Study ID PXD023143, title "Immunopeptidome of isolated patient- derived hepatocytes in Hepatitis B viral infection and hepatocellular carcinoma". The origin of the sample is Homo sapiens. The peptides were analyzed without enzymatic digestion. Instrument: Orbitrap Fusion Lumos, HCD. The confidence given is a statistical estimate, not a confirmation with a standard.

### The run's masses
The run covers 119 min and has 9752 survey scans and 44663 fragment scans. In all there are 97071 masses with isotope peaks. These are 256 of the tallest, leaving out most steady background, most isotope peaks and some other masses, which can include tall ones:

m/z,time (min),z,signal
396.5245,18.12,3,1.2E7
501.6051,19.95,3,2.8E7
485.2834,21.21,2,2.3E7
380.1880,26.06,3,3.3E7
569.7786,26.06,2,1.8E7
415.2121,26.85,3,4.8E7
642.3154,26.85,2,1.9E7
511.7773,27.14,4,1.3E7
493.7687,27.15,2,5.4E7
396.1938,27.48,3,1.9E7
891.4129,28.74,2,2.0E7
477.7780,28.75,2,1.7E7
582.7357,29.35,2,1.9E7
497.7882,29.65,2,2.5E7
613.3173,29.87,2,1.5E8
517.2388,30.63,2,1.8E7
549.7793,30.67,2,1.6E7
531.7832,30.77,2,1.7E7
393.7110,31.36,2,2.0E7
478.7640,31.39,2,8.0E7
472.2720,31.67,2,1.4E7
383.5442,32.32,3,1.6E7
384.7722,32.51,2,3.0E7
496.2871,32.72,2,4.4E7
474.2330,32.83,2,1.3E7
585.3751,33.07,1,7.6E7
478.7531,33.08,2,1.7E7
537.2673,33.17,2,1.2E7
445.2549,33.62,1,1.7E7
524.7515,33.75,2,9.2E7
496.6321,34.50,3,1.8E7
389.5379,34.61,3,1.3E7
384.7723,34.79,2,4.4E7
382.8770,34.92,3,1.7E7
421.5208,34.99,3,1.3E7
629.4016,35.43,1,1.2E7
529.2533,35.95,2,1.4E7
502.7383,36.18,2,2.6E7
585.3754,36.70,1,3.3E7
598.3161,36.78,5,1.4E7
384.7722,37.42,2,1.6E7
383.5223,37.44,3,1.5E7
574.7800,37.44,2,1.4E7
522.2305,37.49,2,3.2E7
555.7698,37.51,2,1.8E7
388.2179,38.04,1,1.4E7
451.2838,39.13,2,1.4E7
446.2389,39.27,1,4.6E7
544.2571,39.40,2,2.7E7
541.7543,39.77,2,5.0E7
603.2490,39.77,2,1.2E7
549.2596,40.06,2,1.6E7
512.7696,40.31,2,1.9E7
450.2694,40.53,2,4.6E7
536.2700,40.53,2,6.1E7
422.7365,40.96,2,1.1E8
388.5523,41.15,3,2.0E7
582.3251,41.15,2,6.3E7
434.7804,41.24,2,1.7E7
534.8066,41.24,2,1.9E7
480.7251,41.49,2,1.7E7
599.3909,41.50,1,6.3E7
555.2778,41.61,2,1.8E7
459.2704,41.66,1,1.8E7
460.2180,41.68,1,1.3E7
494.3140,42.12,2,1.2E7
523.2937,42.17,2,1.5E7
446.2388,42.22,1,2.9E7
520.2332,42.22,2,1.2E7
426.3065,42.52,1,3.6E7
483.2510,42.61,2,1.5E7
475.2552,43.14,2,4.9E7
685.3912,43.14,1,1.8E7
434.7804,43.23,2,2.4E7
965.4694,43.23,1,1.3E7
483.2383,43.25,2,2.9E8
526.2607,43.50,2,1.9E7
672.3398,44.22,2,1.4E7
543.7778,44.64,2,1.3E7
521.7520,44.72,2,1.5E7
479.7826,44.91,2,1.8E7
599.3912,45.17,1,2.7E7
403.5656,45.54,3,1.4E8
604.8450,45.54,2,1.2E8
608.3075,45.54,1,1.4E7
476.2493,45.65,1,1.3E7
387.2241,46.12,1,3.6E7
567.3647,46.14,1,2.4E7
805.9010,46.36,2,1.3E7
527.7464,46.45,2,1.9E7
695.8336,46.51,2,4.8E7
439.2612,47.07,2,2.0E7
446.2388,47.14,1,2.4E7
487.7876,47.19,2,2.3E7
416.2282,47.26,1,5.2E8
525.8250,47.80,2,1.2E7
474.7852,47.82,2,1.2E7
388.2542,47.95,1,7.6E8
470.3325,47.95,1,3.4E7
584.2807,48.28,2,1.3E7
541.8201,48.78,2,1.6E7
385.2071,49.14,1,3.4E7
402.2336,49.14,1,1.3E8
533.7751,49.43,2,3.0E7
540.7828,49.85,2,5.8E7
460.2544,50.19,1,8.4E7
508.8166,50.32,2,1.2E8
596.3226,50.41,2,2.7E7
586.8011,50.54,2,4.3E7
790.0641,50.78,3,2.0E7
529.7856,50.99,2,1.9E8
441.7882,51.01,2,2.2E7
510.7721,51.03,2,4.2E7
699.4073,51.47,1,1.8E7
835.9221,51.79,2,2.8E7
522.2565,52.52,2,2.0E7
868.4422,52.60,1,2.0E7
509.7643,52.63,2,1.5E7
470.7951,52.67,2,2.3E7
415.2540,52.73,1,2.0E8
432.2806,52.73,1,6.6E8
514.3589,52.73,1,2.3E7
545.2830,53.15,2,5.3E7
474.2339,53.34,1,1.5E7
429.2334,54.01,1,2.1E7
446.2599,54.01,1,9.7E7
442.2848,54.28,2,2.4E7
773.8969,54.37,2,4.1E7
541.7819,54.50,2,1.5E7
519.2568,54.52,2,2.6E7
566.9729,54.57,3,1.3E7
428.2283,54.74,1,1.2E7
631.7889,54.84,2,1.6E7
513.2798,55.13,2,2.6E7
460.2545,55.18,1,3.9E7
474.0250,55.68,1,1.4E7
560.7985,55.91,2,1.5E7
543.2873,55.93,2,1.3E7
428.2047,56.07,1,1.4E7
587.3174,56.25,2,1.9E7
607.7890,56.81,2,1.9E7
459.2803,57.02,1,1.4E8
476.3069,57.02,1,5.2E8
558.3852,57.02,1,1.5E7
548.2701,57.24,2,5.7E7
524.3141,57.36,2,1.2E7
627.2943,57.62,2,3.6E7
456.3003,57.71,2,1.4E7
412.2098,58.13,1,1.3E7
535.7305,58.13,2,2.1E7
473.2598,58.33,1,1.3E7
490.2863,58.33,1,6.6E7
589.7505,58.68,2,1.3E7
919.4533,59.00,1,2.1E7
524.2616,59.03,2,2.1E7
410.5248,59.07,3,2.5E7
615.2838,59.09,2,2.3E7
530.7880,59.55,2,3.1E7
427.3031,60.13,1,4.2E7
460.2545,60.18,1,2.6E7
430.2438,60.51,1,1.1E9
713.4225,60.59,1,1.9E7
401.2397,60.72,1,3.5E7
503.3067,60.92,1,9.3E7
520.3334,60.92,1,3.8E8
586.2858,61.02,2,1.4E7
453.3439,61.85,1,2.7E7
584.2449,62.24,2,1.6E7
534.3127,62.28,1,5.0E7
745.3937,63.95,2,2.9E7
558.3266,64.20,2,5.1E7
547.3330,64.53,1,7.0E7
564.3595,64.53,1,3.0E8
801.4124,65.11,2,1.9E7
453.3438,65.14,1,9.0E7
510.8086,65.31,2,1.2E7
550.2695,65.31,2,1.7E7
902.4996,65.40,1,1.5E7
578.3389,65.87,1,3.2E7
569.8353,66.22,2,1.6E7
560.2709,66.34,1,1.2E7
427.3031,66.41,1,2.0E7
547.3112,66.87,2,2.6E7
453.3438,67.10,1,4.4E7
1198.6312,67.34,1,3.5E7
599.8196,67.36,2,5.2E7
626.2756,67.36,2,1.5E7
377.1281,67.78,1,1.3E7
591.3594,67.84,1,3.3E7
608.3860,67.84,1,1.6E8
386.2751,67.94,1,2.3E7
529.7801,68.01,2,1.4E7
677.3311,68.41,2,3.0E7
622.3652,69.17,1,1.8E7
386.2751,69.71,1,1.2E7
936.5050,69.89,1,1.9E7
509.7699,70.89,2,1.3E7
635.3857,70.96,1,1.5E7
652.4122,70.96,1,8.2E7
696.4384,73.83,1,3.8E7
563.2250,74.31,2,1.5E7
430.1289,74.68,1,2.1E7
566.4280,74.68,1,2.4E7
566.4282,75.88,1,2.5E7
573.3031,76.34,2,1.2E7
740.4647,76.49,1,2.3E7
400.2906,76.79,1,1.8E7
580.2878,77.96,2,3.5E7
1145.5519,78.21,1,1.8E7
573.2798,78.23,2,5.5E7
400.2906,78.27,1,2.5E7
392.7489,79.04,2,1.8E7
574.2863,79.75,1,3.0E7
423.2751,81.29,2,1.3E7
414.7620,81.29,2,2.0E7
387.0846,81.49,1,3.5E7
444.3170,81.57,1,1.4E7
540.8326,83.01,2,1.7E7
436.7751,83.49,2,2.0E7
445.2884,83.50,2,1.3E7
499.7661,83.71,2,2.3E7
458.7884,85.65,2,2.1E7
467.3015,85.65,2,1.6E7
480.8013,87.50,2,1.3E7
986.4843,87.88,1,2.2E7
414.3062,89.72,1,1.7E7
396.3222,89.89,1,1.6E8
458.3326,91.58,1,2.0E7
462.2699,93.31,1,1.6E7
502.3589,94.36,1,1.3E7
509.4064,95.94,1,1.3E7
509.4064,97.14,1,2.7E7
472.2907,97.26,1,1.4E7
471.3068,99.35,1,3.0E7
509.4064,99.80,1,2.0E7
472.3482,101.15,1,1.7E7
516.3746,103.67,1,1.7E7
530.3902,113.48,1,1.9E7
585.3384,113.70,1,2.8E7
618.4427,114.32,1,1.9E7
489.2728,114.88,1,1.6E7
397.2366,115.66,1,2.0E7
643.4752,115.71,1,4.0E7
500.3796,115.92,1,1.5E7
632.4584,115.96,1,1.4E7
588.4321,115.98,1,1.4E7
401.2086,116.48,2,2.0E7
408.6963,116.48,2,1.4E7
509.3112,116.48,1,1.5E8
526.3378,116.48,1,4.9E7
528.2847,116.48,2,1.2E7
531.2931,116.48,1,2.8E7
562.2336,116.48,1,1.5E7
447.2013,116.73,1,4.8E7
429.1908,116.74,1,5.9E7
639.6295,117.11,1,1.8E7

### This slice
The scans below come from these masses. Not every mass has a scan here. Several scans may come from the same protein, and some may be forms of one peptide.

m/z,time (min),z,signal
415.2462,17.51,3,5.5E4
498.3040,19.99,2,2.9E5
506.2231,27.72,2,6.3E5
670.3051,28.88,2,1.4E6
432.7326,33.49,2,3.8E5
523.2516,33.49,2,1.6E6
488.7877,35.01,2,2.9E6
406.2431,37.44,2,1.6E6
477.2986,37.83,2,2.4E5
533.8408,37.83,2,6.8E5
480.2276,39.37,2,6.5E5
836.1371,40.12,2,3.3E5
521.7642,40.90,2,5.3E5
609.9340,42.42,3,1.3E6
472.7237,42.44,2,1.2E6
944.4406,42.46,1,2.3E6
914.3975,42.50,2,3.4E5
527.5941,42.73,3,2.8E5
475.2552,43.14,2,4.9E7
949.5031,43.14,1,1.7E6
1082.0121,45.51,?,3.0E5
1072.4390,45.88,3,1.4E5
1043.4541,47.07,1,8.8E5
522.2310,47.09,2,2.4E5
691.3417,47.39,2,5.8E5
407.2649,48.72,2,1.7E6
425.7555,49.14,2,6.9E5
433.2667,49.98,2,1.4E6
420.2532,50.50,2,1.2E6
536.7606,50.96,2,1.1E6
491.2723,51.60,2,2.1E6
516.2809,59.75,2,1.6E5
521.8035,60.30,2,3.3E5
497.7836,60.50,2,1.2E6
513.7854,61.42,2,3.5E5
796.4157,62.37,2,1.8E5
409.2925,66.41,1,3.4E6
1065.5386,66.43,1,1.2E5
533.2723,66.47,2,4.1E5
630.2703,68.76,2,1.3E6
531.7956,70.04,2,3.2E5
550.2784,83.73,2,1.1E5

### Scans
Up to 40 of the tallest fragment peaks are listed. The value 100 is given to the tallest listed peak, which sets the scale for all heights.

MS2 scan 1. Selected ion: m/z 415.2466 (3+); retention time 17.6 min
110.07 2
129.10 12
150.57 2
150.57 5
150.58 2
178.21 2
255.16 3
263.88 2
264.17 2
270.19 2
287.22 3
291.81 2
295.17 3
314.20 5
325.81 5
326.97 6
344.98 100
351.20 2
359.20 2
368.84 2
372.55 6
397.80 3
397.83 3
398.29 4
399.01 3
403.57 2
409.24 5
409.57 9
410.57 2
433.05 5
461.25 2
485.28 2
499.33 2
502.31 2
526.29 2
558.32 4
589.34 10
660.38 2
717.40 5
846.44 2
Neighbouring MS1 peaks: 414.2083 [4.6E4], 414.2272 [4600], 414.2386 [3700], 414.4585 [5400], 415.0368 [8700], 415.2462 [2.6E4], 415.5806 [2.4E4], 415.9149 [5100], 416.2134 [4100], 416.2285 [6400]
Possible sequences:
1) RLKEGASQRAK (confidence 99%)
From: Probable ATP-dependent RNA helicase DDX20 (DDX20, Q9UHI6)
Peaks accounted for: 502.31 = y4+; 589.34 = y5+; 295.17 = y5++; 660.38 = y6+; 717.40 = y7+; 359.20 = y7++; 846.44 = y8+; 270.19 = b2+; 398.29 = b3+; 264.17 = b4++; 129.10 = y1-H2O+; 485.28 = y4-NH3+; 255.16 = b4-H2O++; 409.24 = p-H2O+++; 409.57 = p-NH3+++

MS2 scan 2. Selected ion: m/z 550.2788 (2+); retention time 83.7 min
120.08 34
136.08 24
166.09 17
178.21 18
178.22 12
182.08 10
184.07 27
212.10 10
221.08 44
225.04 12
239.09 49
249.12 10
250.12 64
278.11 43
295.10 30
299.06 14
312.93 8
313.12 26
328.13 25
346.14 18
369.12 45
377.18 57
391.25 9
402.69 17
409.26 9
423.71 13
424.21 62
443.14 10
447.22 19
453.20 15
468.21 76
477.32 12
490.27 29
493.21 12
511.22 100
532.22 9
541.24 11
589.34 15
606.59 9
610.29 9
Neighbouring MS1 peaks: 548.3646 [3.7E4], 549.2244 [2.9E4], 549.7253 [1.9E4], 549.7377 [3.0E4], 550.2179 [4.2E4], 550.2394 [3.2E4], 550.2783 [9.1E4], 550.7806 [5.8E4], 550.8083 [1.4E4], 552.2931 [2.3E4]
Possible sequences:
1) NYVLVPTM[Oxidation]F (confidence 99%)
From: Calpain-6 (CAPN6, Q9Y6Q1)
Peaks accounted for: 166.09 = y1+; 313.12 = y2+; 511.22 = y4+; 610.29 = y5+; 278.11 = b2+; 377.18 = b3+; 490.27 = b4+; 589.34 = b5+; 249.12 = y2-CH4SO+; 447.22 = y4-CH4SO+; 493.21 = y4-H2O+; 250.12 = a2+; 328.13 = internal PTM[Oxidation]-H2O; 346.14 = internal PTM[Oxidation]; 120.08 = F immonium; 136.08 = Y immonium

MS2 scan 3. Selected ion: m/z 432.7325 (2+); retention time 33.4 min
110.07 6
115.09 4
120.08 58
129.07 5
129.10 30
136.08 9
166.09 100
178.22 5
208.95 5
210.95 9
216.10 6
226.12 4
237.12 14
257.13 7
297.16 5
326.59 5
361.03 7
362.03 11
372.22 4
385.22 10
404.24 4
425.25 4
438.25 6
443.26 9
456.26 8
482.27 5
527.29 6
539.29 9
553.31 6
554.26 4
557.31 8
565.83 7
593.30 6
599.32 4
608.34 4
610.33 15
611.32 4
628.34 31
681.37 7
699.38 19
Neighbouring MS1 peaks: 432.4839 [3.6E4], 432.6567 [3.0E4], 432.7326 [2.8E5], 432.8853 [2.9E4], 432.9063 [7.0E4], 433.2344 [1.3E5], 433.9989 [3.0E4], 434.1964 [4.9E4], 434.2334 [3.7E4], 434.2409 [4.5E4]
Possible sequences:
1) AGQKATAAF (confidence 98%)
From: Tumor protein D53 (TPD52L1, Q16890)
Peaks accounted for: 166.09 = y1+; 237.12 = y2+; 608.34 = y6+; 129.07 = b2+; 257.13 = b3+; 385.22 = b4+; 456.26 = b5+; 557.31 = b6+; 628.34 = b7+; 699.38 = b8+; 438.25 = b5-H2O+; 539.29 = b6-H2O+; 610.33 = b7-H2O+; 681.37 = b8-H2O+; 372.22 = internal KATA; 120.08 = F immonium

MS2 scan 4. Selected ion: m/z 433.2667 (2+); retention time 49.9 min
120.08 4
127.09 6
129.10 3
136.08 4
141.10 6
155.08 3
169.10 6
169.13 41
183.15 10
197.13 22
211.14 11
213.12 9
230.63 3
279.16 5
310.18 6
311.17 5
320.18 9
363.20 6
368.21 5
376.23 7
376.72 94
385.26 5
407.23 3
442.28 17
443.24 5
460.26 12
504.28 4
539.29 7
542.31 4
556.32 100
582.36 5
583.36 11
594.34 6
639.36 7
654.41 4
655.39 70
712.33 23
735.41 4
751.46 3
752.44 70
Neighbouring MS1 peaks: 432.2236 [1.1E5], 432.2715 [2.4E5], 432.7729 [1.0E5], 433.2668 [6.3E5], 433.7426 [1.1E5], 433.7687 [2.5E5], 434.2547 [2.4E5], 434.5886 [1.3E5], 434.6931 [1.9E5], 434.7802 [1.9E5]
Possible sequences:
1) IPVNGPRL (confidence 99%)
From: Guanylate-binding protein 2 (GBP2, P32456)
Peaks accounted for: 385.26 = y3+; 442.28 = y4+; 556.32 = y5+; 655.39 = y6+; 752.44 = y7+; 376.72 = y7++; 211.14 = b2+; 539.29 = y5-NH3+; 735.41 = y7-NH3+; 368.21 = y7-NH3++; 407.23 = b4-NH3+; 183.15 = a2+; 127.09 = internal GP-CO; 155.08 = internal GP; 169.13 = internal PV-CO; 197.13 = internal PV; 311.17 = internal PVN

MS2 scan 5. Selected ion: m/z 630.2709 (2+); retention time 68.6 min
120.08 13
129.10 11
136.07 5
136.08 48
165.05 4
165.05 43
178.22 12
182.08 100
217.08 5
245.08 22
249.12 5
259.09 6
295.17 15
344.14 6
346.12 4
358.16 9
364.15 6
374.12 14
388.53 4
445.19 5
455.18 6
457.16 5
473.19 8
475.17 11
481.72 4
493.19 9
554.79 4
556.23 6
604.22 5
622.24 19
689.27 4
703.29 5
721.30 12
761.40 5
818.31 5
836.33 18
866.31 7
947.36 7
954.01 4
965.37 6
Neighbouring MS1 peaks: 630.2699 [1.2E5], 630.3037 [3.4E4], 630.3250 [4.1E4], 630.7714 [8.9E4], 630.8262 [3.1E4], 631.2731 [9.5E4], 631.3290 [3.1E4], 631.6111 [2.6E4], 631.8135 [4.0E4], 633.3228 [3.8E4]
Possible sequences:
1) FTDEEVDELY (confidence 99%)
From: Myosin regulatory light chain 12A (MYL12A, P19105) (or a close relative)
Peaks accounted for: 182.08 = y1+; 295.17 = y2+; 249.12 = b2+; 364.15 = b3+; 493.19 = b4+; 622.24 = b5+; 721.30 = b6+; 836.33 = b7+; 965.37 = b8+; 604.22 = b5-H2O+; 703.29 = b6-H2O+; 818.31 = b7-H2O+; 947.36 = b8-H2O+; 217.08 = internal TD; 245.08 = internal DE; 259.09 = internal EE; 344.14 = internal EVD; 346.12 = internal TDE; 358.16 = internal EEV; 374.12 = internal DEE; 473.19 = internal DEEV; 475.17 = internal TDEE; 120.08 = F immonium; 136.08 = Y immonium

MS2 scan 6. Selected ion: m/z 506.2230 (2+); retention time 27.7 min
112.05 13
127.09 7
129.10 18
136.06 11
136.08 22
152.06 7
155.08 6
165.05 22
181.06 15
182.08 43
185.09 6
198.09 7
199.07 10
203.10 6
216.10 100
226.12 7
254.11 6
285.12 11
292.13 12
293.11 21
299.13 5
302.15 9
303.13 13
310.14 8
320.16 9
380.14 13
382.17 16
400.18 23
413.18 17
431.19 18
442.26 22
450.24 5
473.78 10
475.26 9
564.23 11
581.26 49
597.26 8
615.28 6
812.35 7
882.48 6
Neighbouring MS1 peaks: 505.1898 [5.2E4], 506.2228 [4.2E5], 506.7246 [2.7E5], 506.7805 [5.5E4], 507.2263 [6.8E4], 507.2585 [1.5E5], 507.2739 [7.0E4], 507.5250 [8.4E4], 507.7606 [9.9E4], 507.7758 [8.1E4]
Possible sequences:
1) SQSQPSSQY (confidence 99%)
From: FERM domain-containing protein 4A (FRMD4A, Q9P2Q2)
Peaks accounted for: 182.08 = y1+; 310.14 = y2+; 581.26 = y5+; 216.10 = b2+; 303.13 = b3+; 431.19 = b4+; 615.28 = b6+; 292.13 = y2-H2O+; 293.11 = y2-NH3+; 380.14 = y3-NH3+; 564.23 = y5-NH3+; 198.09 = b2-H2O+; 199.07 = b2-NH3+; 285.12 = b3-H2O+; 413.18 = b4-H2O+; 597.26 = b6-H2O+; 812.35 = b8-H2O+; 185.09 = internal PS; 226.12 = internal QP; 400.18 = internal SQPS; 136.08 = Y immonium

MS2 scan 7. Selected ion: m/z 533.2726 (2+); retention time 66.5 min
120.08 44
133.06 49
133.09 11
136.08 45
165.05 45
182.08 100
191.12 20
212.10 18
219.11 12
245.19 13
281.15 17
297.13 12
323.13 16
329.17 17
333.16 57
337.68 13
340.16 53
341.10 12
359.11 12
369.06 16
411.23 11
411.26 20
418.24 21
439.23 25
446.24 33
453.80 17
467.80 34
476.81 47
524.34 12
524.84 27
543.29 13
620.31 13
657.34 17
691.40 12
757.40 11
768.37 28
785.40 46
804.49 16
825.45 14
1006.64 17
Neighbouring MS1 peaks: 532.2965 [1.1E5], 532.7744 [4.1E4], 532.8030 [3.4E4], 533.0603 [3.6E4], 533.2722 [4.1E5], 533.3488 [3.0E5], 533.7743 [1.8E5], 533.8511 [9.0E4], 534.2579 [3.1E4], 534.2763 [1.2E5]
Possible sequences:
1) FANLPNQVY (confidence 99%)
From: Septin-7 (SEPTIN7, Q16181)
Peaks accounted for: 182.08 = y1+; 281.15 = y2+; 620.31 = y5+; 219.11 = b2+; 333.16 = b3+; 446.24 = b4+; 543.29 = b5+; 657.34 = b6+; 785.40 = b7+; 768.37 = b7-NH3+; 191.12 = a2+; 418.24 = a4+; 757.40 = a7+; 212.10 = internal PN; 340.16 = internal PNQ; 439.23 = internal NLPN; 120.08 = F immonium; 136.08 = Y immonium

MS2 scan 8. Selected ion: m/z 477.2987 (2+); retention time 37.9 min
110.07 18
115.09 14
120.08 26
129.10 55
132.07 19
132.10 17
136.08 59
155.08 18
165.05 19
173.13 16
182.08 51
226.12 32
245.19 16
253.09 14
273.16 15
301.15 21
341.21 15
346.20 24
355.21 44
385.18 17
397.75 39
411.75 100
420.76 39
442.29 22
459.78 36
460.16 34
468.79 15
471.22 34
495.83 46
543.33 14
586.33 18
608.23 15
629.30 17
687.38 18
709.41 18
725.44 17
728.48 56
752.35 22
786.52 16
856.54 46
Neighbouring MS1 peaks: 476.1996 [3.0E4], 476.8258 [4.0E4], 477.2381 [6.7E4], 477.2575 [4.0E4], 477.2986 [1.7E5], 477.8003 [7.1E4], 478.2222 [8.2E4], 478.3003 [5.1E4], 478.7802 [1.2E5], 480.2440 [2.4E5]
Possible sequences:
1) PQQRKALL (confidence 98%)
From: Growth factor receptor-bound protein 10 (GRB10, Q13322)
Peaks accounted for: 132.10 = y1+; 245.19 = y2+; 728.48 = y6+; 856.54 = y7+; 226.12 = b2+; 709.41 = b6+; 355.21 = b6++; 411.75 = b7++; 346.20 = b6-H2O++; 468.79 = p-NH3++

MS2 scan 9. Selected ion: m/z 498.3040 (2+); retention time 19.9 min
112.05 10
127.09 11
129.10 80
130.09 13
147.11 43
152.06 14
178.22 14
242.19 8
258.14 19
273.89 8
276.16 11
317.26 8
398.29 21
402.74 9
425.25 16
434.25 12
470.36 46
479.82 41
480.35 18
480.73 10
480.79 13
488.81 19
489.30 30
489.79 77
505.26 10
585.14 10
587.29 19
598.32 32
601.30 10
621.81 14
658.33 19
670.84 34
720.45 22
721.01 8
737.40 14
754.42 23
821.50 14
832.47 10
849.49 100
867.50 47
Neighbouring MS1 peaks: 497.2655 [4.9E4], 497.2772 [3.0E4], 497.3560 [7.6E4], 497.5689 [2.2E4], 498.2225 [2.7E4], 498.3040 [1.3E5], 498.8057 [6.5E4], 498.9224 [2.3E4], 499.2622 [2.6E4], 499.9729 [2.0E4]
Possible sequences:
1) KLRPPGAEK (confidence 99%)
From: Arfaptin-2 (ARFIP2, P53365)
Peaks accounted for: 147.11 = y1+; 276.16 = y2+; 598.32 = y6+; 754.42 = y7+; 867.50 = y8+; 434.25 = y8++; 242.19 = b2+; 398.29 = b3+; 720.45 = b7+; 849.49 = b8+; 425.25 = b8++; 129.10 = y1-H2O+; 130.09 = y1-NH3+; 258.14 = y2-H2O+; 737.40 = y7-NH3+; 832.47 = b8-NH3+; 821.50 = a8+; 489.30 = p-H2O++; 489.79 = p-NH3++

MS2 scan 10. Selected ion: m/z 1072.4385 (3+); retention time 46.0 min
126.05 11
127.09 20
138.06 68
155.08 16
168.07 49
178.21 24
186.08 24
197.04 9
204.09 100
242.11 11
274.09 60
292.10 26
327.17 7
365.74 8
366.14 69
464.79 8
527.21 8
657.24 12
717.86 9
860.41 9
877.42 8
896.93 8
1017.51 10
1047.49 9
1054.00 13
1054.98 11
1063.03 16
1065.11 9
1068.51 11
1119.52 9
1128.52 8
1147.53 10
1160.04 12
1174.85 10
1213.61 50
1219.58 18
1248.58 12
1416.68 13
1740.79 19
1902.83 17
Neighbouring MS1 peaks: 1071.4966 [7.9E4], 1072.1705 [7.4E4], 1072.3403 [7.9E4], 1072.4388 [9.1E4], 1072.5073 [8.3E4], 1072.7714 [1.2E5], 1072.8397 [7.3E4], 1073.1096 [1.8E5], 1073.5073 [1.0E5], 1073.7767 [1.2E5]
Possible sequences: unidentified

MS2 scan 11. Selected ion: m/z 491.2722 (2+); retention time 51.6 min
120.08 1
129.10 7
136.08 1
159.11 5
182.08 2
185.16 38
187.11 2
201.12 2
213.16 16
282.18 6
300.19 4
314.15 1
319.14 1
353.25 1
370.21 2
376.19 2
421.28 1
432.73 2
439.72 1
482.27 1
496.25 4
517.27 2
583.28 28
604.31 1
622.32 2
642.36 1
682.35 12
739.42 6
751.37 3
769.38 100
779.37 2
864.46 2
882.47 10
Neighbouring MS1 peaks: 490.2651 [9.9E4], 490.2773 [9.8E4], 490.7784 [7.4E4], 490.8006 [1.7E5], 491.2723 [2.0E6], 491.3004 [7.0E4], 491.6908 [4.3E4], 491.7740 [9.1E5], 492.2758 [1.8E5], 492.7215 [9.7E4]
Possible sequences:
1) VLSVSSRSF (confidence 99%)
From: Serum amyloid A-2 protein (SAA2, P0DJI9)
Peaks accounted for: 496.25 = y4+; 583.28 = y5+; 682.35 = y6+; 769.38 = y7+; 882.47 = y8+; 213.16 = b2+; 300.19 = b3+; 751.37 = y7-H2O+; 376.19 = y7-H2O++; 864.46 = y8-H2O+; 432.73 = y8-H2O++; 282.18 = b3-H2O+; 185.16 = a2+; 482.27 = p-H2O++; 159.11 = internal SV-CO; 187.11 = internal SV; 201.12 = internal LS; 120.08 = F immonium

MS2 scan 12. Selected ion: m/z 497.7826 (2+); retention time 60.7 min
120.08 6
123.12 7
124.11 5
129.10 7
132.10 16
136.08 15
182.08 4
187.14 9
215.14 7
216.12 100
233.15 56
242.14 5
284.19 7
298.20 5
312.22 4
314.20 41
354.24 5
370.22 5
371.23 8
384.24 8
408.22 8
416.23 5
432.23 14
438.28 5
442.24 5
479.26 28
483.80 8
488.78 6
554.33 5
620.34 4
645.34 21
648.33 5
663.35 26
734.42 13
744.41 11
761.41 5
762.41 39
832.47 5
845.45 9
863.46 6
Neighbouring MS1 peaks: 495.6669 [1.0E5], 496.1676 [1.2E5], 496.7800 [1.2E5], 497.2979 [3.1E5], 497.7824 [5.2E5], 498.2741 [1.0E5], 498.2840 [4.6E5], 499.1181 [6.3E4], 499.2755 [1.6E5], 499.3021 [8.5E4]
Possible sequences:
1) [Gln->pyro-Glu]-QPKAAPSVTL (confidence 99%)
From: Immunoglobulin lambda constant 2 (IGLC2, P0DOY2) (or a close relative)
Peaks accounted for: 132.10 = y1+; 233.15 = y2+; 408.22 = b4+; 479.26 = b5+; 663.35 = b7+; 762.41 = b8+; 863.46 = b9+; 432.23 = b9++; 215.14 = y2-H2O+; 645.34 = b7-H2O+; 744.41 = b8-H2O+; 845.45 = b9-H2O+; 734.42 = a8+; 488.78 = p-H2O++

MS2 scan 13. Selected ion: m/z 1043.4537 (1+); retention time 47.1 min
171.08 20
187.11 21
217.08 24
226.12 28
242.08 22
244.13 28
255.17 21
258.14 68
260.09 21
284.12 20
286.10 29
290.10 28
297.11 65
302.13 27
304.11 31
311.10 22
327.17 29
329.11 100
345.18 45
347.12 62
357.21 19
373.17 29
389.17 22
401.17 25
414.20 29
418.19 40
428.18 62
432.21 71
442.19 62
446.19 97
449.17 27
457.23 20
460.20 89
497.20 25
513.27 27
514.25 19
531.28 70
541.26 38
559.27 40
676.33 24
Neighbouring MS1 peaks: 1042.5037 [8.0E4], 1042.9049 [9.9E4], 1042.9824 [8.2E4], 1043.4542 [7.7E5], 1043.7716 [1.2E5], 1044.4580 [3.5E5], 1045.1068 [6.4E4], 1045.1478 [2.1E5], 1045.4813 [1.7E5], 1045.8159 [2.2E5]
Possible sequences:
1) VSDSGISTDY (confidence 99%)
From: Erythropoietin receptor (EPOR, P19235)
Peaks accounted for: 297.11 = y2+; 187.11 = b2+; 302.13 = b3+; 389.17 = b4+; 446.19 = b5+; 559.27 = b6+; 428.18 = b5-H2O+; 541.26 = b6-H2O+; 418.19 = a5+; 531.28 = a6+; 242.08 = internal DSG-H2O; 258.14 = internal SGI; 260.09 = internal DSG; 286.10 = internal STD-H2O; 290.10 = internal SDS; 304.11 = internal STD; 345.18 = internal SGIS; 347.12 = internal SDSG; 373.17 = internal DSGI

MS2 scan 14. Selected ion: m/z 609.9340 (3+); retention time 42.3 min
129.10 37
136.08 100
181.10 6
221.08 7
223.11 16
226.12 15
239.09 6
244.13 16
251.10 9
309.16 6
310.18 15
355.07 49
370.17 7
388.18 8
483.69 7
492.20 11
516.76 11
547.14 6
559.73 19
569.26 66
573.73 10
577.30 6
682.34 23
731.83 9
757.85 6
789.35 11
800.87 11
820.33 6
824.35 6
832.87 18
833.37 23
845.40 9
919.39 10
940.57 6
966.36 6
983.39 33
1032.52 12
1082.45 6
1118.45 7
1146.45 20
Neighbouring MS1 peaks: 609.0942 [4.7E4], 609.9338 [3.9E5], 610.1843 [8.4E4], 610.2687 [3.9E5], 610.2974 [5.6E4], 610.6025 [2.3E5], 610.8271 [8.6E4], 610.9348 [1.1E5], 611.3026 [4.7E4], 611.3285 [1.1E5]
Possible sequences:
1) YSDM[Oxidation]REANYIGSDKY (confidence 99%)
From: Serum amyloid A-2 protein (SAA2, P0DJI9) (or a close relative)
Peaks accounted for: 310.18 = y2+; 569.26 = y5+; 682.34 = y6+; 845.40 = y7+; 731.83 = y12++; 789.35 = y13++; 832.87 = y14++; 251.10 = b2+; 983.39 = b8+; 492.20 = b8++; 1146.45 = b9+; 573.73 = b9++; 800.87 = y14-CH4SO++; 824.35 = y14-NH3++; 919.39 = b8-CH4SO+; 966.36 = b8-NH3+; 483.69 = b8-NH3++; 1082.45 = b9-CH4SO+; 223.11 = a2+; 1118.45 = a9+; 244.13 = internal DK; 388.18 = internal GSDK; 136.08 = Y immonium; 833.37 = y14++ M+1

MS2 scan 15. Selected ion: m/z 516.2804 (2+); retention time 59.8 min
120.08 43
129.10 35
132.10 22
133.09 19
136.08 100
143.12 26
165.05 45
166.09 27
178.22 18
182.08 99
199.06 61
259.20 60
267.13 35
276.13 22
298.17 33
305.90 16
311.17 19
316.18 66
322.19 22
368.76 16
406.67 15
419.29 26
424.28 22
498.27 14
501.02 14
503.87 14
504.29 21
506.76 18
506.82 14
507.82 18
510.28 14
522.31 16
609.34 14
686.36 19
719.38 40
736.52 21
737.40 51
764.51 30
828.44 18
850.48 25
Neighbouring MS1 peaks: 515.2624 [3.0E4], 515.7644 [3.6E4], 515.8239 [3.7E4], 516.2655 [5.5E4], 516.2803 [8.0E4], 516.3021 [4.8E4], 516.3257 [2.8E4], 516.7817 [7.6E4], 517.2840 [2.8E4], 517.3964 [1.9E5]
Possible sequences:
1) ALHSLSQLY (confidence 90%)
From: AP-4 complex accessory subunit RUSC2 (RUSC2, Q8N2Y8)
Peaks accounted for: 182.08 = y1+; 322.19 = b3+; 522.31 = b5+; 609.34 = b6+; 737.40 = b7+; 850.48 = b8+; 504.29 = b5-H2O+; 719.38 = b7-H2O+; 136.08 = Y immonium

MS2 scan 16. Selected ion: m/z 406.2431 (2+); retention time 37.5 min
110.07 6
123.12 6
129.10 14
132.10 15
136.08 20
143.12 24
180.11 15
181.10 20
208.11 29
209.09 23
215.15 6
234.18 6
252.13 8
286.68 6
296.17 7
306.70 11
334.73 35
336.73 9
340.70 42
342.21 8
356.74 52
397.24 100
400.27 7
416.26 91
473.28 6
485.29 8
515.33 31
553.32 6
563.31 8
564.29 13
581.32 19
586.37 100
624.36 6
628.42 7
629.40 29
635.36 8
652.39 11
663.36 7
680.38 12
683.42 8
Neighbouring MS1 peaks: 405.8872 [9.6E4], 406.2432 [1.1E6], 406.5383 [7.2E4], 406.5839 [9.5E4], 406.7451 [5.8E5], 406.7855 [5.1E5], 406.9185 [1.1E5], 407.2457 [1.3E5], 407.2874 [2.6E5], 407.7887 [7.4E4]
Possible sequences:
1) QPAVGRAL (confidence 95%)
From: Cocaine esterase (CES2, O00748)
Peaks accounted for: 132.10 = y1+; 416.26 = y4+; 515.33 = y5+; 586.37 = y6+; 683.42 = y7+; 342.21 = y7++; 680.38 = b7+; 340.70 = b7++; 208.11 = b2-H2O+; 209.09 = b2-NH3+; 296.17 = b6-H2O++; 663.36 = b7-NH3+; 652.39 = a7+; 397.24 = p-H2O++

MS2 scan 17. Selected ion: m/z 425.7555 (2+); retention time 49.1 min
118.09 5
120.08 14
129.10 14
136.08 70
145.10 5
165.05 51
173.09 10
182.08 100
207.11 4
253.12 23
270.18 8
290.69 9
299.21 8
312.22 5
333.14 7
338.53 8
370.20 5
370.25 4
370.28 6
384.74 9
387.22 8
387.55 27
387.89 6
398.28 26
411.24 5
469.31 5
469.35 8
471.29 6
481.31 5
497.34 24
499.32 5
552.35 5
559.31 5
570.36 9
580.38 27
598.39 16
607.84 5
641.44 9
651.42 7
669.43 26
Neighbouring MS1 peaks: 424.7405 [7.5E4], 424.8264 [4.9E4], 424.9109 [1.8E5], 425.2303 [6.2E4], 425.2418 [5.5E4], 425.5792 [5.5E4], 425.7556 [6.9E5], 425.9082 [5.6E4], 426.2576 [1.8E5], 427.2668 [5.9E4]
Possible sequences:
1) KGIVVTAY (confidence 98%)
From: Aldo-keto reductase family 1 member B1 (AKR1B1, P15121)
Peaks accounted for: 182.08 = y1+; 253.12 = y2+; 299.21 = b3+; 398.28 = b4+; 497.34 = b5+; 598.39 = b6+; 669.43 = b7+; 580.38 = b6-H2O+; 290.69 = b6-H2O++; 651.42 = b7-H2O+; 370.28 = a4+; 469.35 = a5+; 641.44 = a7+; 145.10 = internal TA-CO; 173.09 = internal TA; 270.18 = internal GIV; 136.08 = Y immonium

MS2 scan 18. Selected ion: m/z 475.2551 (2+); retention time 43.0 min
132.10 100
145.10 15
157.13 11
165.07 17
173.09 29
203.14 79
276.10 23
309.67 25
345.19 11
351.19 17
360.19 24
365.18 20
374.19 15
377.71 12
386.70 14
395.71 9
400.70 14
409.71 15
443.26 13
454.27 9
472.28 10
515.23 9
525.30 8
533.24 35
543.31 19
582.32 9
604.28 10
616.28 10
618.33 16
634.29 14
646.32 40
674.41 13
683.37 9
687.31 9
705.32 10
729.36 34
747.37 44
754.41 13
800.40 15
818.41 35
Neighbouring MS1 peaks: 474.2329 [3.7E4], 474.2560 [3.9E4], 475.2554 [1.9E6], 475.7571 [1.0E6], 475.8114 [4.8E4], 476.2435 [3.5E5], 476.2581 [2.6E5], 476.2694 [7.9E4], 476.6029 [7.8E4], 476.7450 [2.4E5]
Possible sequences:
1) M[Oxidation]QKEITAL (confidence 99%)
From: Actin, cytoplasmic 1 (ACTB, P60709) (or a close relative)
Peaks accounted for: 132.10 = y1+; 203.14 = y2+; 674.41 = y6+; 276.10 = b2+; 533.24 = b4+; 646.32 = b5+; 747.37 = b6+; 374.19 = b6++; 818.41 = b7+; 409.71 = b7++; 515.23 = b4-H2O+; 582.32 = b5-CH4SO+; 683.37 = b6-CH4SO+; 729.36 = b6-H2O+; 365.18 = b6-H2O++; 754.41 = b7-CH4SO+; 800.40 = b7-H2O+; 400.70 = b7-H2O++; 618.33 = a5+; 443.26 = p-CH4SO++; 145.10 = internal TA-CO; 173.09 = internal TA; 472.28 = internal KEIT

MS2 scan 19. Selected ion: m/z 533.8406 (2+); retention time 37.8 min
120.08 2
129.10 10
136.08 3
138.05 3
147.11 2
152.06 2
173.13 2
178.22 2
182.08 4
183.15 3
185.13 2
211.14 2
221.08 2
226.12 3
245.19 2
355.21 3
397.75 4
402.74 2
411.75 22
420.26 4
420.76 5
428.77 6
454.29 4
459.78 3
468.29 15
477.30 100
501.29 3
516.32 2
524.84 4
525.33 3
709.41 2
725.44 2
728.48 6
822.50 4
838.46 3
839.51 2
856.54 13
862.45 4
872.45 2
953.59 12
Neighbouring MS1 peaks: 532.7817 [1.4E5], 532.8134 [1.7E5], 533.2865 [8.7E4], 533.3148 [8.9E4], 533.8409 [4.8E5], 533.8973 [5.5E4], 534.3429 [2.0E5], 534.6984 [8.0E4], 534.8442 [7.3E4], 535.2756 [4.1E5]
Compared with scan 8, the neutral mass is about 113.08 Da heavier. Shared peaks include scan 8's y2+, y6+ and y7+. Shifted by that mass, divided by the ion's charge: scan 8's b6+ to 822.50 (b7+ here), b6++ to 411.75 (b7++ here), b7++ to 468.29 (b8++ here).
Possible sequences:
1) IPQQRKALL (confidence 99%)
From: Growth factor receptor-bound protein 10 (GRB10, Q13322)
Peaks accounted for: 245.19 = y2+; 728.48 = y6+; 856.54 = y7+; 428.77 = y7++; 953.59 = y8+; 477.30 = y8++; 211.14 = b2+; 822.50 = b7+; 411.75 = b7++; 468.29 = b8++; 839.51 = y7-NH3+; 420.26 = y7-NH3++; 402.74 = b7-H2O++; 459.78 = b8-NH3++; 183.15 = a2+; 524.84 = p-H2O++; 525.33 = p-NH3++; 185.13 = internal AL; 226.12 = internal PQ; 709.41 = internal PQQRKA

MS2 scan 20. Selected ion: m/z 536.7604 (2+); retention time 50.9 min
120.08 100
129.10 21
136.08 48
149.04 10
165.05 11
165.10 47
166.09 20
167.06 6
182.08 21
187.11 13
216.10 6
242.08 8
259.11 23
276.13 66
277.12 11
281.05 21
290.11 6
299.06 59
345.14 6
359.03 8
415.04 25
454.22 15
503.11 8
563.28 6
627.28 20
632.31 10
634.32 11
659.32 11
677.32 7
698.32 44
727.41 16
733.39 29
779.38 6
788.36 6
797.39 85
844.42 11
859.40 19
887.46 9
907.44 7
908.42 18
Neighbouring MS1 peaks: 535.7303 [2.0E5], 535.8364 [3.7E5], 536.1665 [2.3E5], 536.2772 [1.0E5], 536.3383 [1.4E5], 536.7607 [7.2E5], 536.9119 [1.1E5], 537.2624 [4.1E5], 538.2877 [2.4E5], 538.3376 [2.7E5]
Possible sequences:
1) FQVAKGM[Oxidation]EF (confidence 99%)
From: Vascular endothelial growth factor receptor 2 (KDR, P35968)
Peaks accounted for: 166.09 = y1+; 627.28 = y5+; 698.32 = y6+; 797.39 = y7+; 276.13 = b2+; 907.44 = b8+; 454.22 = b8++; 277.12 = y2-H2O+; 563.28 = y5-CH4SO+; 634.32 = y6-CH4SO+; 733.39 = y7-CH4SO+; 779.38 = y7-H2O+; 908.42 = y8-NH3+; 259.11 = b2-NH3+; 120.08 = F immonium

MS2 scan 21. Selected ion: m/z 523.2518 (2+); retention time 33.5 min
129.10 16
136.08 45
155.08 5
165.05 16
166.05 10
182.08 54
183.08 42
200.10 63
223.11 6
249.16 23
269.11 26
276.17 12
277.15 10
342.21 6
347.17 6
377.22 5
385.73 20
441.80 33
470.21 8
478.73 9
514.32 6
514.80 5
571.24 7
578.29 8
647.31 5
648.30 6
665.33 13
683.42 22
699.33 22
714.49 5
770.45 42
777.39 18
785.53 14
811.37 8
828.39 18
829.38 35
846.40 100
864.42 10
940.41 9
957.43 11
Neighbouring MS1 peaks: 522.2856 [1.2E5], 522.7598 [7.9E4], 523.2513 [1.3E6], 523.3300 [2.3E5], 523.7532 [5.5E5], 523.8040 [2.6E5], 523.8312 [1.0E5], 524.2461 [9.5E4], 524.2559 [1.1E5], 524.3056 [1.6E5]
Possible sequences:
1) AQFKTSNSY (confidence 99%)
From: FERM domain-containing protein 4A (FRMD4A, Q9P2Q2)
Peaks accounted for: 182.08 = y1+; 269.11 = y2+; 571.24 = y5+; 699.33 = y6+; 846.40 = y7+; 200.10 = b2+; 347.17 = b3+; 777.39 = b7+; 864.42 = b8+; 828.39 = y7-H2O+; 829.38 = y7-NH3+; 957.43 = y8-NH3+; 478.73 = y8-H2O++; 183.08 = b2-NH3+; 276.17 = internal FK; 377.22 = internal FKT; 136.08 = Y immonium

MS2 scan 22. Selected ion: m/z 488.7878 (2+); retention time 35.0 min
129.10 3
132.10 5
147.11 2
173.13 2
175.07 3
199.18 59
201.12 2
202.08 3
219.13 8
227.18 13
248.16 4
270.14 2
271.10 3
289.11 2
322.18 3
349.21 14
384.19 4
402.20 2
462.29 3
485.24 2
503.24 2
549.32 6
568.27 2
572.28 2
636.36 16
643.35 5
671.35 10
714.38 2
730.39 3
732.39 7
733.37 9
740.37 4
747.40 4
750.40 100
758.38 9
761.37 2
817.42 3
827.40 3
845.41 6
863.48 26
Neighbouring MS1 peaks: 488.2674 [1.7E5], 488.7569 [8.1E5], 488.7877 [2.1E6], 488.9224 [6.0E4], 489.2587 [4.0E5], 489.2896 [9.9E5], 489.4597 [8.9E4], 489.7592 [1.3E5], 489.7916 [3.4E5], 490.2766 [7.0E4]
Possible sequences:
1) IINSSITTK (confidence 99%)
From: T-complex protein 1 subunit gamma (CCT3, P49368)
Peaks accounted for: 147.11 = y1+; 248.16 = y2+; 349.21 = y3+; 462.29 = y4+; 549.32 = y5+; 636.36 = y6+; 750.40 = y7+; 863.48 = y8+; 227.18 = b2+; 129.10 = y1-H2O+; 732.39 = y7-H2O+; 733.37 = y7-NH3+; 199.18 = a2+; 173.13 = internal SI-CO; 175.07 = internal SS; 201.12 = internal SI; 202.08 = internal NS; 271.10 = internal NSS-H2O; 289.11 = internal NSS; 402.20 = internal INSS
Looks chimeric with: TQREGVSSL (2+), giving 132.10 = y1+; 219.13 = y2+; 572.28 = b5+; 671.35 = b6+; 747.40 = y7+; 758.38 = b7+; 845.41 = b8+

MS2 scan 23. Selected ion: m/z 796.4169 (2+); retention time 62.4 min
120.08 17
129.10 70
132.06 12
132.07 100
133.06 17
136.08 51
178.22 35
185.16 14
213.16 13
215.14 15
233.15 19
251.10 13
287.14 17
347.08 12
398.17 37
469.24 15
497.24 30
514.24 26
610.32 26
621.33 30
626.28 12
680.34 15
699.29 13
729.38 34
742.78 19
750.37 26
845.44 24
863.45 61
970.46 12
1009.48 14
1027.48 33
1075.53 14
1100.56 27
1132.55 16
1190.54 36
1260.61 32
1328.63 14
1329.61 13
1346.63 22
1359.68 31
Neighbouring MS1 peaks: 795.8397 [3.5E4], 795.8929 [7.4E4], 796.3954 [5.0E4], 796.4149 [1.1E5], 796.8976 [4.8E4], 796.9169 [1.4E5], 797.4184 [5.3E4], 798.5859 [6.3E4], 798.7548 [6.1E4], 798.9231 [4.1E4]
Possible sequences:
1) LEKSYELPDGQVIT (confidence 99%)
From: Actin, cytoplasmic 1 (ACTB, P60709) (or a close relative)
Peaks accounted for: 233.15 = y2+; 729.38 = y7+; 621.33 = b5+; 750.37 = b6+; 863.45 = b7+; 1075.53 = b9+; 1132.55 = b10+; 1260.61 = b11+; 1359.68 = b12+; 680.34 = b12++; 845.44 = b7-H2O+; 215.14 = a2+; 398.17 = internal PDGQ; 497.24 = internal PDGQV; 610.32 = internal PDGQVI; 136.08 = Y immonium

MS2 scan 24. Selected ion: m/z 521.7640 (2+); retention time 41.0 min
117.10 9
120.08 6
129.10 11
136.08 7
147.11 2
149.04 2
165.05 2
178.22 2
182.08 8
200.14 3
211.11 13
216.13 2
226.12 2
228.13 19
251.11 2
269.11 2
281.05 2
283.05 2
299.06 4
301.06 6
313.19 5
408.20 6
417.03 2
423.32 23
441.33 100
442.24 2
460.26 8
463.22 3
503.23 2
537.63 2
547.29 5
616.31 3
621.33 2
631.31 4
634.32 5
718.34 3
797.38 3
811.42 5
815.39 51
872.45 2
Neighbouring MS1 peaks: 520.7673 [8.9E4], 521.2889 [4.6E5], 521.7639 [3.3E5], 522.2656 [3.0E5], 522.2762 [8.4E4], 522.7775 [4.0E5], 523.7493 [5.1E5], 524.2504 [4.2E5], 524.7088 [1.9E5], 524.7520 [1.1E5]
Possible sequences:
1) VQPSKFSSY (confidence 95%)
From: Lysine-specific demethylase 5D (KDM5D, Q9BY66)
Peaks accounted for: 182.08 = y1+; 269.11 = y2+; 631.31 = y5+; 718.34 = y6+; 815.39 = y7+; 408.20 = y7++; 228.13 = b2+; 797.38 = y7-H2O+; 463.22 = y8-H2O++; 211.11 = b2-NH3+; 200.14 = a2+; 313.19 = internal PSK; 460.26 = internal PSKF; 547.29 = internal PSKFS; 634.32 = internal PSKFSS; 120.08 = F immonium; 136.08 = Y immonium

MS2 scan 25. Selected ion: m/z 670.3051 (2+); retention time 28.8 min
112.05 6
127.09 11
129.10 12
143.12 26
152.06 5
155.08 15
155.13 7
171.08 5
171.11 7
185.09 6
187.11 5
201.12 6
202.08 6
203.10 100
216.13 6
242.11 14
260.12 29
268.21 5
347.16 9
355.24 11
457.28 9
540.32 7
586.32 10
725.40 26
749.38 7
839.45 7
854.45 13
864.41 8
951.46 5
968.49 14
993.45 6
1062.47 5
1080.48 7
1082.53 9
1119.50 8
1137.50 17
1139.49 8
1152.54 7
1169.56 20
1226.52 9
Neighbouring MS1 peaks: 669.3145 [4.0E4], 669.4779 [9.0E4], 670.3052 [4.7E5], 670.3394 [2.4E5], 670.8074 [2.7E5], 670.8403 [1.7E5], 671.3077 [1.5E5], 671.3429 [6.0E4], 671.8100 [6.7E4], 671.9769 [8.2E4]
Possible sequences:
1) ISKQEYDESGPS (confidence 99%)
From: Actin, cytoplasmic 1 (ACTB, P60709) (or a close relative)
Peaks accounted for: 203.10 = y2+; 260.12 = y3+; 347.16 = y4+; 1139.49 = y10+; 1226.52 = y11+; 201.12 = b2+; 457.28 = b4+; 586.32 = b5+; 749.38 = b6+; 864.41 = b7+; 993.45 = b8+; 1080.48 = b9+; 1137.50 = b10+; 185.09 = y2-H2O+; 242.11 = y3-H2O+; 1062.47 = b9-H2O+; 1119.50 = b10-H2O+; 127.09 = internal GP-CO; 155.08 = internal GP; 216.13 = internal SK

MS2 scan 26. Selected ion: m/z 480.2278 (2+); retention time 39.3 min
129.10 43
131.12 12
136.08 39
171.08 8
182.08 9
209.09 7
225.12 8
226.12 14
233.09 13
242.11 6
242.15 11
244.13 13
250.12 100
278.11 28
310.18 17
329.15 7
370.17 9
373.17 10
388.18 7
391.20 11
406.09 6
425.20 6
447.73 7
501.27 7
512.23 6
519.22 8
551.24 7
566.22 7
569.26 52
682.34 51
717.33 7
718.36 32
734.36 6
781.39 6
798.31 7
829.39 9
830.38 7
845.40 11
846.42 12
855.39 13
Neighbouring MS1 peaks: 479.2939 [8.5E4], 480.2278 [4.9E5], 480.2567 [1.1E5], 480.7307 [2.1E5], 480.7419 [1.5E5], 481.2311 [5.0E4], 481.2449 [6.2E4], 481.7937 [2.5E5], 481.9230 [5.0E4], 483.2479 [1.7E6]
Against scan 14, the neutral mass is about 868.34 Da lighter. Recurring here: scan 14's y2+, y5+, y6+ and y7+. Shifted by that mass: scan 14's b9+ to 278.11 (b2+ here).
Possible sequences:
1) NYIGSDKY (confidence 99%)
From: Serum amyloid A-2 protein (SAA2, P0DJI9) (or a close relative)
Peaks accounted for: 182.08 = y1+; 310.18 = y2+; 425.20 = y3+; 512.23 = y4+; 569.26 = y5+; 682.34 = y6+; 845.40 = y7+; 278.11 = b2+; 391.20 = b3+; 551.24 = y5-H2O+; 250.12 = a2+; 244.13 = internal DK; 373.17 = internal IGSD; 388.18 = internal GSDK; 136.08 = Y immonium

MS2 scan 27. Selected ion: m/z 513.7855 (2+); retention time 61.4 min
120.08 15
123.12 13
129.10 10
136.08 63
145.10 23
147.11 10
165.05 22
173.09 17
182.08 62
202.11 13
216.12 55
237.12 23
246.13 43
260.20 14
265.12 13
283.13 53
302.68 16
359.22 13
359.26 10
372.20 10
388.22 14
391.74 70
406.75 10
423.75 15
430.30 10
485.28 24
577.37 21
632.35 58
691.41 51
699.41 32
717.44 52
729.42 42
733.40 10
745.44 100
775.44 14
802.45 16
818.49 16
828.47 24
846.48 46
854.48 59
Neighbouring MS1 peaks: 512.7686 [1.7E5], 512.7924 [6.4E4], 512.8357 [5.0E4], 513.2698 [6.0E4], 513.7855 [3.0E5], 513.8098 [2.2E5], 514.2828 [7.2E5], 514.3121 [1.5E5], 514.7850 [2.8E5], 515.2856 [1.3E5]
Possible sequences:
1) ATYNFAVLK (confidence 99%)
From: Myelin proteolipid protein (PLP1, P60201)
Peaks accounted for: 147.11 = y1+; 260.20 = y2+; 359.26 = y3+; 430.30 = y4+; 577.37 = y5+; 691.41 = y6+; 854.48 = y7+; 173.09 = b2+; 129.10 = y1-H2O+; 145.10 = a2+; 120.08 = F immonium; 136.08 = Y immonium

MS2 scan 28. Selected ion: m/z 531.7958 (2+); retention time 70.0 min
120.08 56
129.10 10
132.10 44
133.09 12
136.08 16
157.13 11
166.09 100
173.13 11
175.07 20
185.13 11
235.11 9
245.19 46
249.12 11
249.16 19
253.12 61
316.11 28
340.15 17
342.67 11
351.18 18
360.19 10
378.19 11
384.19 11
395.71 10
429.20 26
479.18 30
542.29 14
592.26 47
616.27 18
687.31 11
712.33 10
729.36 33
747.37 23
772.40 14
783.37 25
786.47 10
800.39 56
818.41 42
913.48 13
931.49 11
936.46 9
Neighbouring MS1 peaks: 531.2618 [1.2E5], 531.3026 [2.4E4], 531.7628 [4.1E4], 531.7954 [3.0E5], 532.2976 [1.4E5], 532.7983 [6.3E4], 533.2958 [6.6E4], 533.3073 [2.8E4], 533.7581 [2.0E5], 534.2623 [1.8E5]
Possible sequences:
1) EFDKNIALL (confidence 99%)
From: FYVE, RhoGEF and PH domain-containing protein 6 (FGD6, Q6ZV73)
Peaks accounted for: 132.10 = y1+; 245.19 = y2+; 786.47 = y7+; 747.37 = b6+; 818.41 = b7+; 931.49 = b8+; 616.27 = b5-H2O+; 729.36 = b6-H2O+; 800.39 = b7-H2O+; 913.48 = b8-H2O+; 249.12 = a2+; 120.08 = F immonium

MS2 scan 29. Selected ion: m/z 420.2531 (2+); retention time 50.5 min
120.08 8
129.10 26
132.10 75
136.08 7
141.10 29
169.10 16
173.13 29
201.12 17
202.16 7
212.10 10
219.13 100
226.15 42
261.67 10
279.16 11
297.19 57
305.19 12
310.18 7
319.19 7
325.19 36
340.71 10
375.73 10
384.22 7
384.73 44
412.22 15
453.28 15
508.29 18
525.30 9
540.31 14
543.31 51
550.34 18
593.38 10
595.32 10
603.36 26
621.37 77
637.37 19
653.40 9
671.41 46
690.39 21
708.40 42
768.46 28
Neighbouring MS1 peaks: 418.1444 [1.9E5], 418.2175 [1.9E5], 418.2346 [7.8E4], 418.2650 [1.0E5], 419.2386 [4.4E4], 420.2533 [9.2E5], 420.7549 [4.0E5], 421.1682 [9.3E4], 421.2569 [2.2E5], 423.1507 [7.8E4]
Possible sequences: no confident match

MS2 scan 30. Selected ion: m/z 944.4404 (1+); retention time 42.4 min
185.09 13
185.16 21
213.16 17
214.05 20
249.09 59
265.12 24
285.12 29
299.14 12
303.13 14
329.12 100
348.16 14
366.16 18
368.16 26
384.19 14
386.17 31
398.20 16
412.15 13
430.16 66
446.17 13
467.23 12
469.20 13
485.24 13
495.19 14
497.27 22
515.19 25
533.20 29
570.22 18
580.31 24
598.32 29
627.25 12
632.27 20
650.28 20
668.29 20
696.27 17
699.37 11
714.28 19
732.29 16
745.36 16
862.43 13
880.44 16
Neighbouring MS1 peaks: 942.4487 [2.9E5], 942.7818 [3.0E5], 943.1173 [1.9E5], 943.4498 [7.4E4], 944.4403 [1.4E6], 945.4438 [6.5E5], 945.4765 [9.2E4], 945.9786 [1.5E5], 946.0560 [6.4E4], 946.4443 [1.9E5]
Possible sequences:
1) VLSGGTTM[Oxidation]Y (confidence 90%)
From: Actin, cytoplasmic 1 (ACTB, P60709) (or a close relative)
Peaks accounted for: 329.12 = y2+; 430.16 = y3+; 732.29 = y7+; 213.16 = b2+; 265.12 = y2-CH4SO+; 366.16 = y3-CH4SO+; 412.15 = y3-H2O+; 570.22 = y5-H2O+; 627.25 = y6-H2O+; 668.29 = y7-CH4SO+; 714.28 = y7-H2O+; 497.27 = b6-H2O+; 598.32 = b7-H2O+; 699.37 = b8-CH4SO+; 745.36 = b8-H2O+; 185.16 = a2+; 880.44 = p-CH4SO+; 303.13 = internal SGGT

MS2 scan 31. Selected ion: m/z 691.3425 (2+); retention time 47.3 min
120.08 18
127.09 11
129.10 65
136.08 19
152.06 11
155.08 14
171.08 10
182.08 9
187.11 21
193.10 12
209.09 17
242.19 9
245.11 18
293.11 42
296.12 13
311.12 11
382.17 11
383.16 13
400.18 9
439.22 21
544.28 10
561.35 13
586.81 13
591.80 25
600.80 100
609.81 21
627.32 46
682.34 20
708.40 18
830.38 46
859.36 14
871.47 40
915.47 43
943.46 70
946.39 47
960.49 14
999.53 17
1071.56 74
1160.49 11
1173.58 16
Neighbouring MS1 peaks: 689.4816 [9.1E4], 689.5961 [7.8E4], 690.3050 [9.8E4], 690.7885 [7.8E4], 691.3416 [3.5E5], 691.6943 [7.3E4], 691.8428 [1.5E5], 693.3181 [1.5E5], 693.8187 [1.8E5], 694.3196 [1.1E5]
Possible sequences:
1) [Gln->pyro-Glu]-QPSSQYRIKEY (confidence 99%)
From: FERM domain-containing protein 4A (FRMD4A, Q9P2Q2)
Peaks accounted for: 182.08 = y1+; 311.12 = y2+; 439.22 = y3+; 708.40 = y5+; 871.47 = y6+; 999.53 = y7+; 1173.58 = y9+; 209.09 = b2+; 296.12 = b3+; 383.16 = b4+; 830.38 = b7+; 943.46 = b8+; 1071.56 = b9+; 600.80 = b10++; 293.11 = y2-H2O+; 591.80 = b10-H2O++; 915.47 = a8+; 682.34 = p-H2O++; 242.19 = internal IK; 400.18 = internal PSSQ; 561.35 = internal YRIK; 136.08 = Y immonium

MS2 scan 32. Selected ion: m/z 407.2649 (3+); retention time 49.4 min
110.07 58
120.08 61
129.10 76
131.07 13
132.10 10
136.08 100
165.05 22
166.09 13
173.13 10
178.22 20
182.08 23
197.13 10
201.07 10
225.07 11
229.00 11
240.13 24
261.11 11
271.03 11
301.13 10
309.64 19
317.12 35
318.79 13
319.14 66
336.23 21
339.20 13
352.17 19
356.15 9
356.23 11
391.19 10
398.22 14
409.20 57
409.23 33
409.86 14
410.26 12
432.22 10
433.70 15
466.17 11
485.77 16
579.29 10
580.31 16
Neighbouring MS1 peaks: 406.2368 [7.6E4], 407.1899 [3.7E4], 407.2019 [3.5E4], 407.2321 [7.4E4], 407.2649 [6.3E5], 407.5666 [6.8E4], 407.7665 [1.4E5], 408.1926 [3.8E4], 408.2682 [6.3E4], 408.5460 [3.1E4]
Possible sequences: unknown

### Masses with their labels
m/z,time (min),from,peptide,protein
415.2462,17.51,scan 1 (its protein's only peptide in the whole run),RLKEGASQRAK,DDX20 (rests on one peptide)
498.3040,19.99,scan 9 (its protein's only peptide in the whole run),KLRPPGAEK,ARFIP2 (rests on one peptide)
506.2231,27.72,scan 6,SQSQPSSQY,FRMD4A
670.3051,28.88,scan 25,ISKQEYDESGPS,ACTB (or a close relative)
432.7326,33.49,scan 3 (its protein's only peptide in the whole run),AGQKATAAF,TPD52L1 (rests on one peptide)
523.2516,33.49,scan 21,AQFKTSNSY,FRMD4A
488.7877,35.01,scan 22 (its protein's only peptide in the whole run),IINSSITTK,CCT3 (rests on one peptide)
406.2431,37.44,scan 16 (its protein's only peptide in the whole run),QPAVGRAL,CES2 (rests on one peptide)
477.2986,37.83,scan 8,PQQRKALL,GRB10
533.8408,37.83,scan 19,IPQQRKALL,GRB10
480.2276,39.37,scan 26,NYIGSDKY,SAA2 (or a close relative)
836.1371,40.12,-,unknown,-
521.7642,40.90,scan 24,VQPSKFSSY,KDM5D
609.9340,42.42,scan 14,YSDM[Oxidation]REANYIGSDKY,SAA2 (or a close relative)
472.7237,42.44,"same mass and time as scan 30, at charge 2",VLSGGTTM[Oxidation]Y,ACTB (or a close relative)
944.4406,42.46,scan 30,VLSGGTTM[Oxidation]Y,ACTB (or a close relative)
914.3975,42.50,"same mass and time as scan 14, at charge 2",YSDM[Oxidation]REANYIGSDKY,SAA2 (or a close relative)
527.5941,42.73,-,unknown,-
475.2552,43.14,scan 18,M[Oxidation]QKEITAL,ACTB (or a close relative)
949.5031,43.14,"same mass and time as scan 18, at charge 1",M[Oxidation]QKEITAL,ACTB (or a close relative)
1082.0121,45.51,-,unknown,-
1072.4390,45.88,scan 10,unknown,-
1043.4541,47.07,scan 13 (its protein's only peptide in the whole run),VSDSGISTDY,EPOR (rests on one peptide)
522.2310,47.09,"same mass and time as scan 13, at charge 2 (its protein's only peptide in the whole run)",VSDSGISTDY,EPOR (rests on one peptide)
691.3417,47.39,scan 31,[Gln->pyro-Glu]-QPSSQYRIKEY,FRMD4A
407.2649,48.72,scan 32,unknown,-
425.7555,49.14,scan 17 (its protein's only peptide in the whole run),KGIVVTAY,AKR1B1 (rests on one peptide)
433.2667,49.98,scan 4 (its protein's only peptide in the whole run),IPVNGPRL,GBP2 (rests on one peptide)
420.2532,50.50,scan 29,unknown,-
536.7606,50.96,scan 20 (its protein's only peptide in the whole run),FQVAKGM[Oxidation]EF,KDR (rests on one peptide)
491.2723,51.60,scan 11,VLSVSSRSF,SAA2
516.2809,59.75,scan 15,ALHSLSQLY,RUSC2
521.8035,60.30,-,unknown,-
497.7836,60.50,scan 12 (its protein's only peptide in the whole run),[Gln->pyro-Glu]-QPKAAPSVTL,IGLC2 (or a close relative) (rests on one peptide)
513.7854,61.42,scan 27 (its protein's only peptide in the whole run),ATYNFAVLK,PLP1 (rests on one peptide)
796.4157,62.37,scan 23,LEKSYELPDGQVIT,ACTB (or a close relative)
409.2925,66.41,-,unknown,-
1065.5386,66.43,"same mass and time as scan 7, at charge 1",FANLPNQVY,SEPTIN7
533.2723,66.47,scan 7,FANLPNQVY,SEPTIN7
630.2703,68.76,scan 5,FTDEEVDELY,MYL12A (or a close relative)
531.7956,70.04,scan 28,EFDKNIALL,FGD6
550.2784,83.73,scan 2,NYVLVPTM[Oxidation]F,CAPN6

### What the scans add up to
- Scans 6, 21 and 31: 3 peptides of FERM domain-containing protein 4A (FRMD4A, Q9P2Q2). These scans cover residues 824-837 and 865-873 of its 1039 residues.
- Scans 8 and 19: 2 peptides of Growth factor receptor-bound protein 10 (GRB10, Q13322). These scans cover residues 409-417 of its 594 residues.
- Scans 11, 14 and 26: 3 peptides of Serum amyloid A-2 protein (SAA2, P0DJI9). These scans cover residues 13-21 and 39-53 of its 122 residues. 2 of the peptides could also come from a close relative.
- Scans 18, 23, 25 and 30: 4 peptides of Actin, cytoplasmic 1 (ACTB, P60709). These scans cover residues 236-249, 298-306, 313-320 and 357-368 of its 375 residues. Each could also come from a close relative.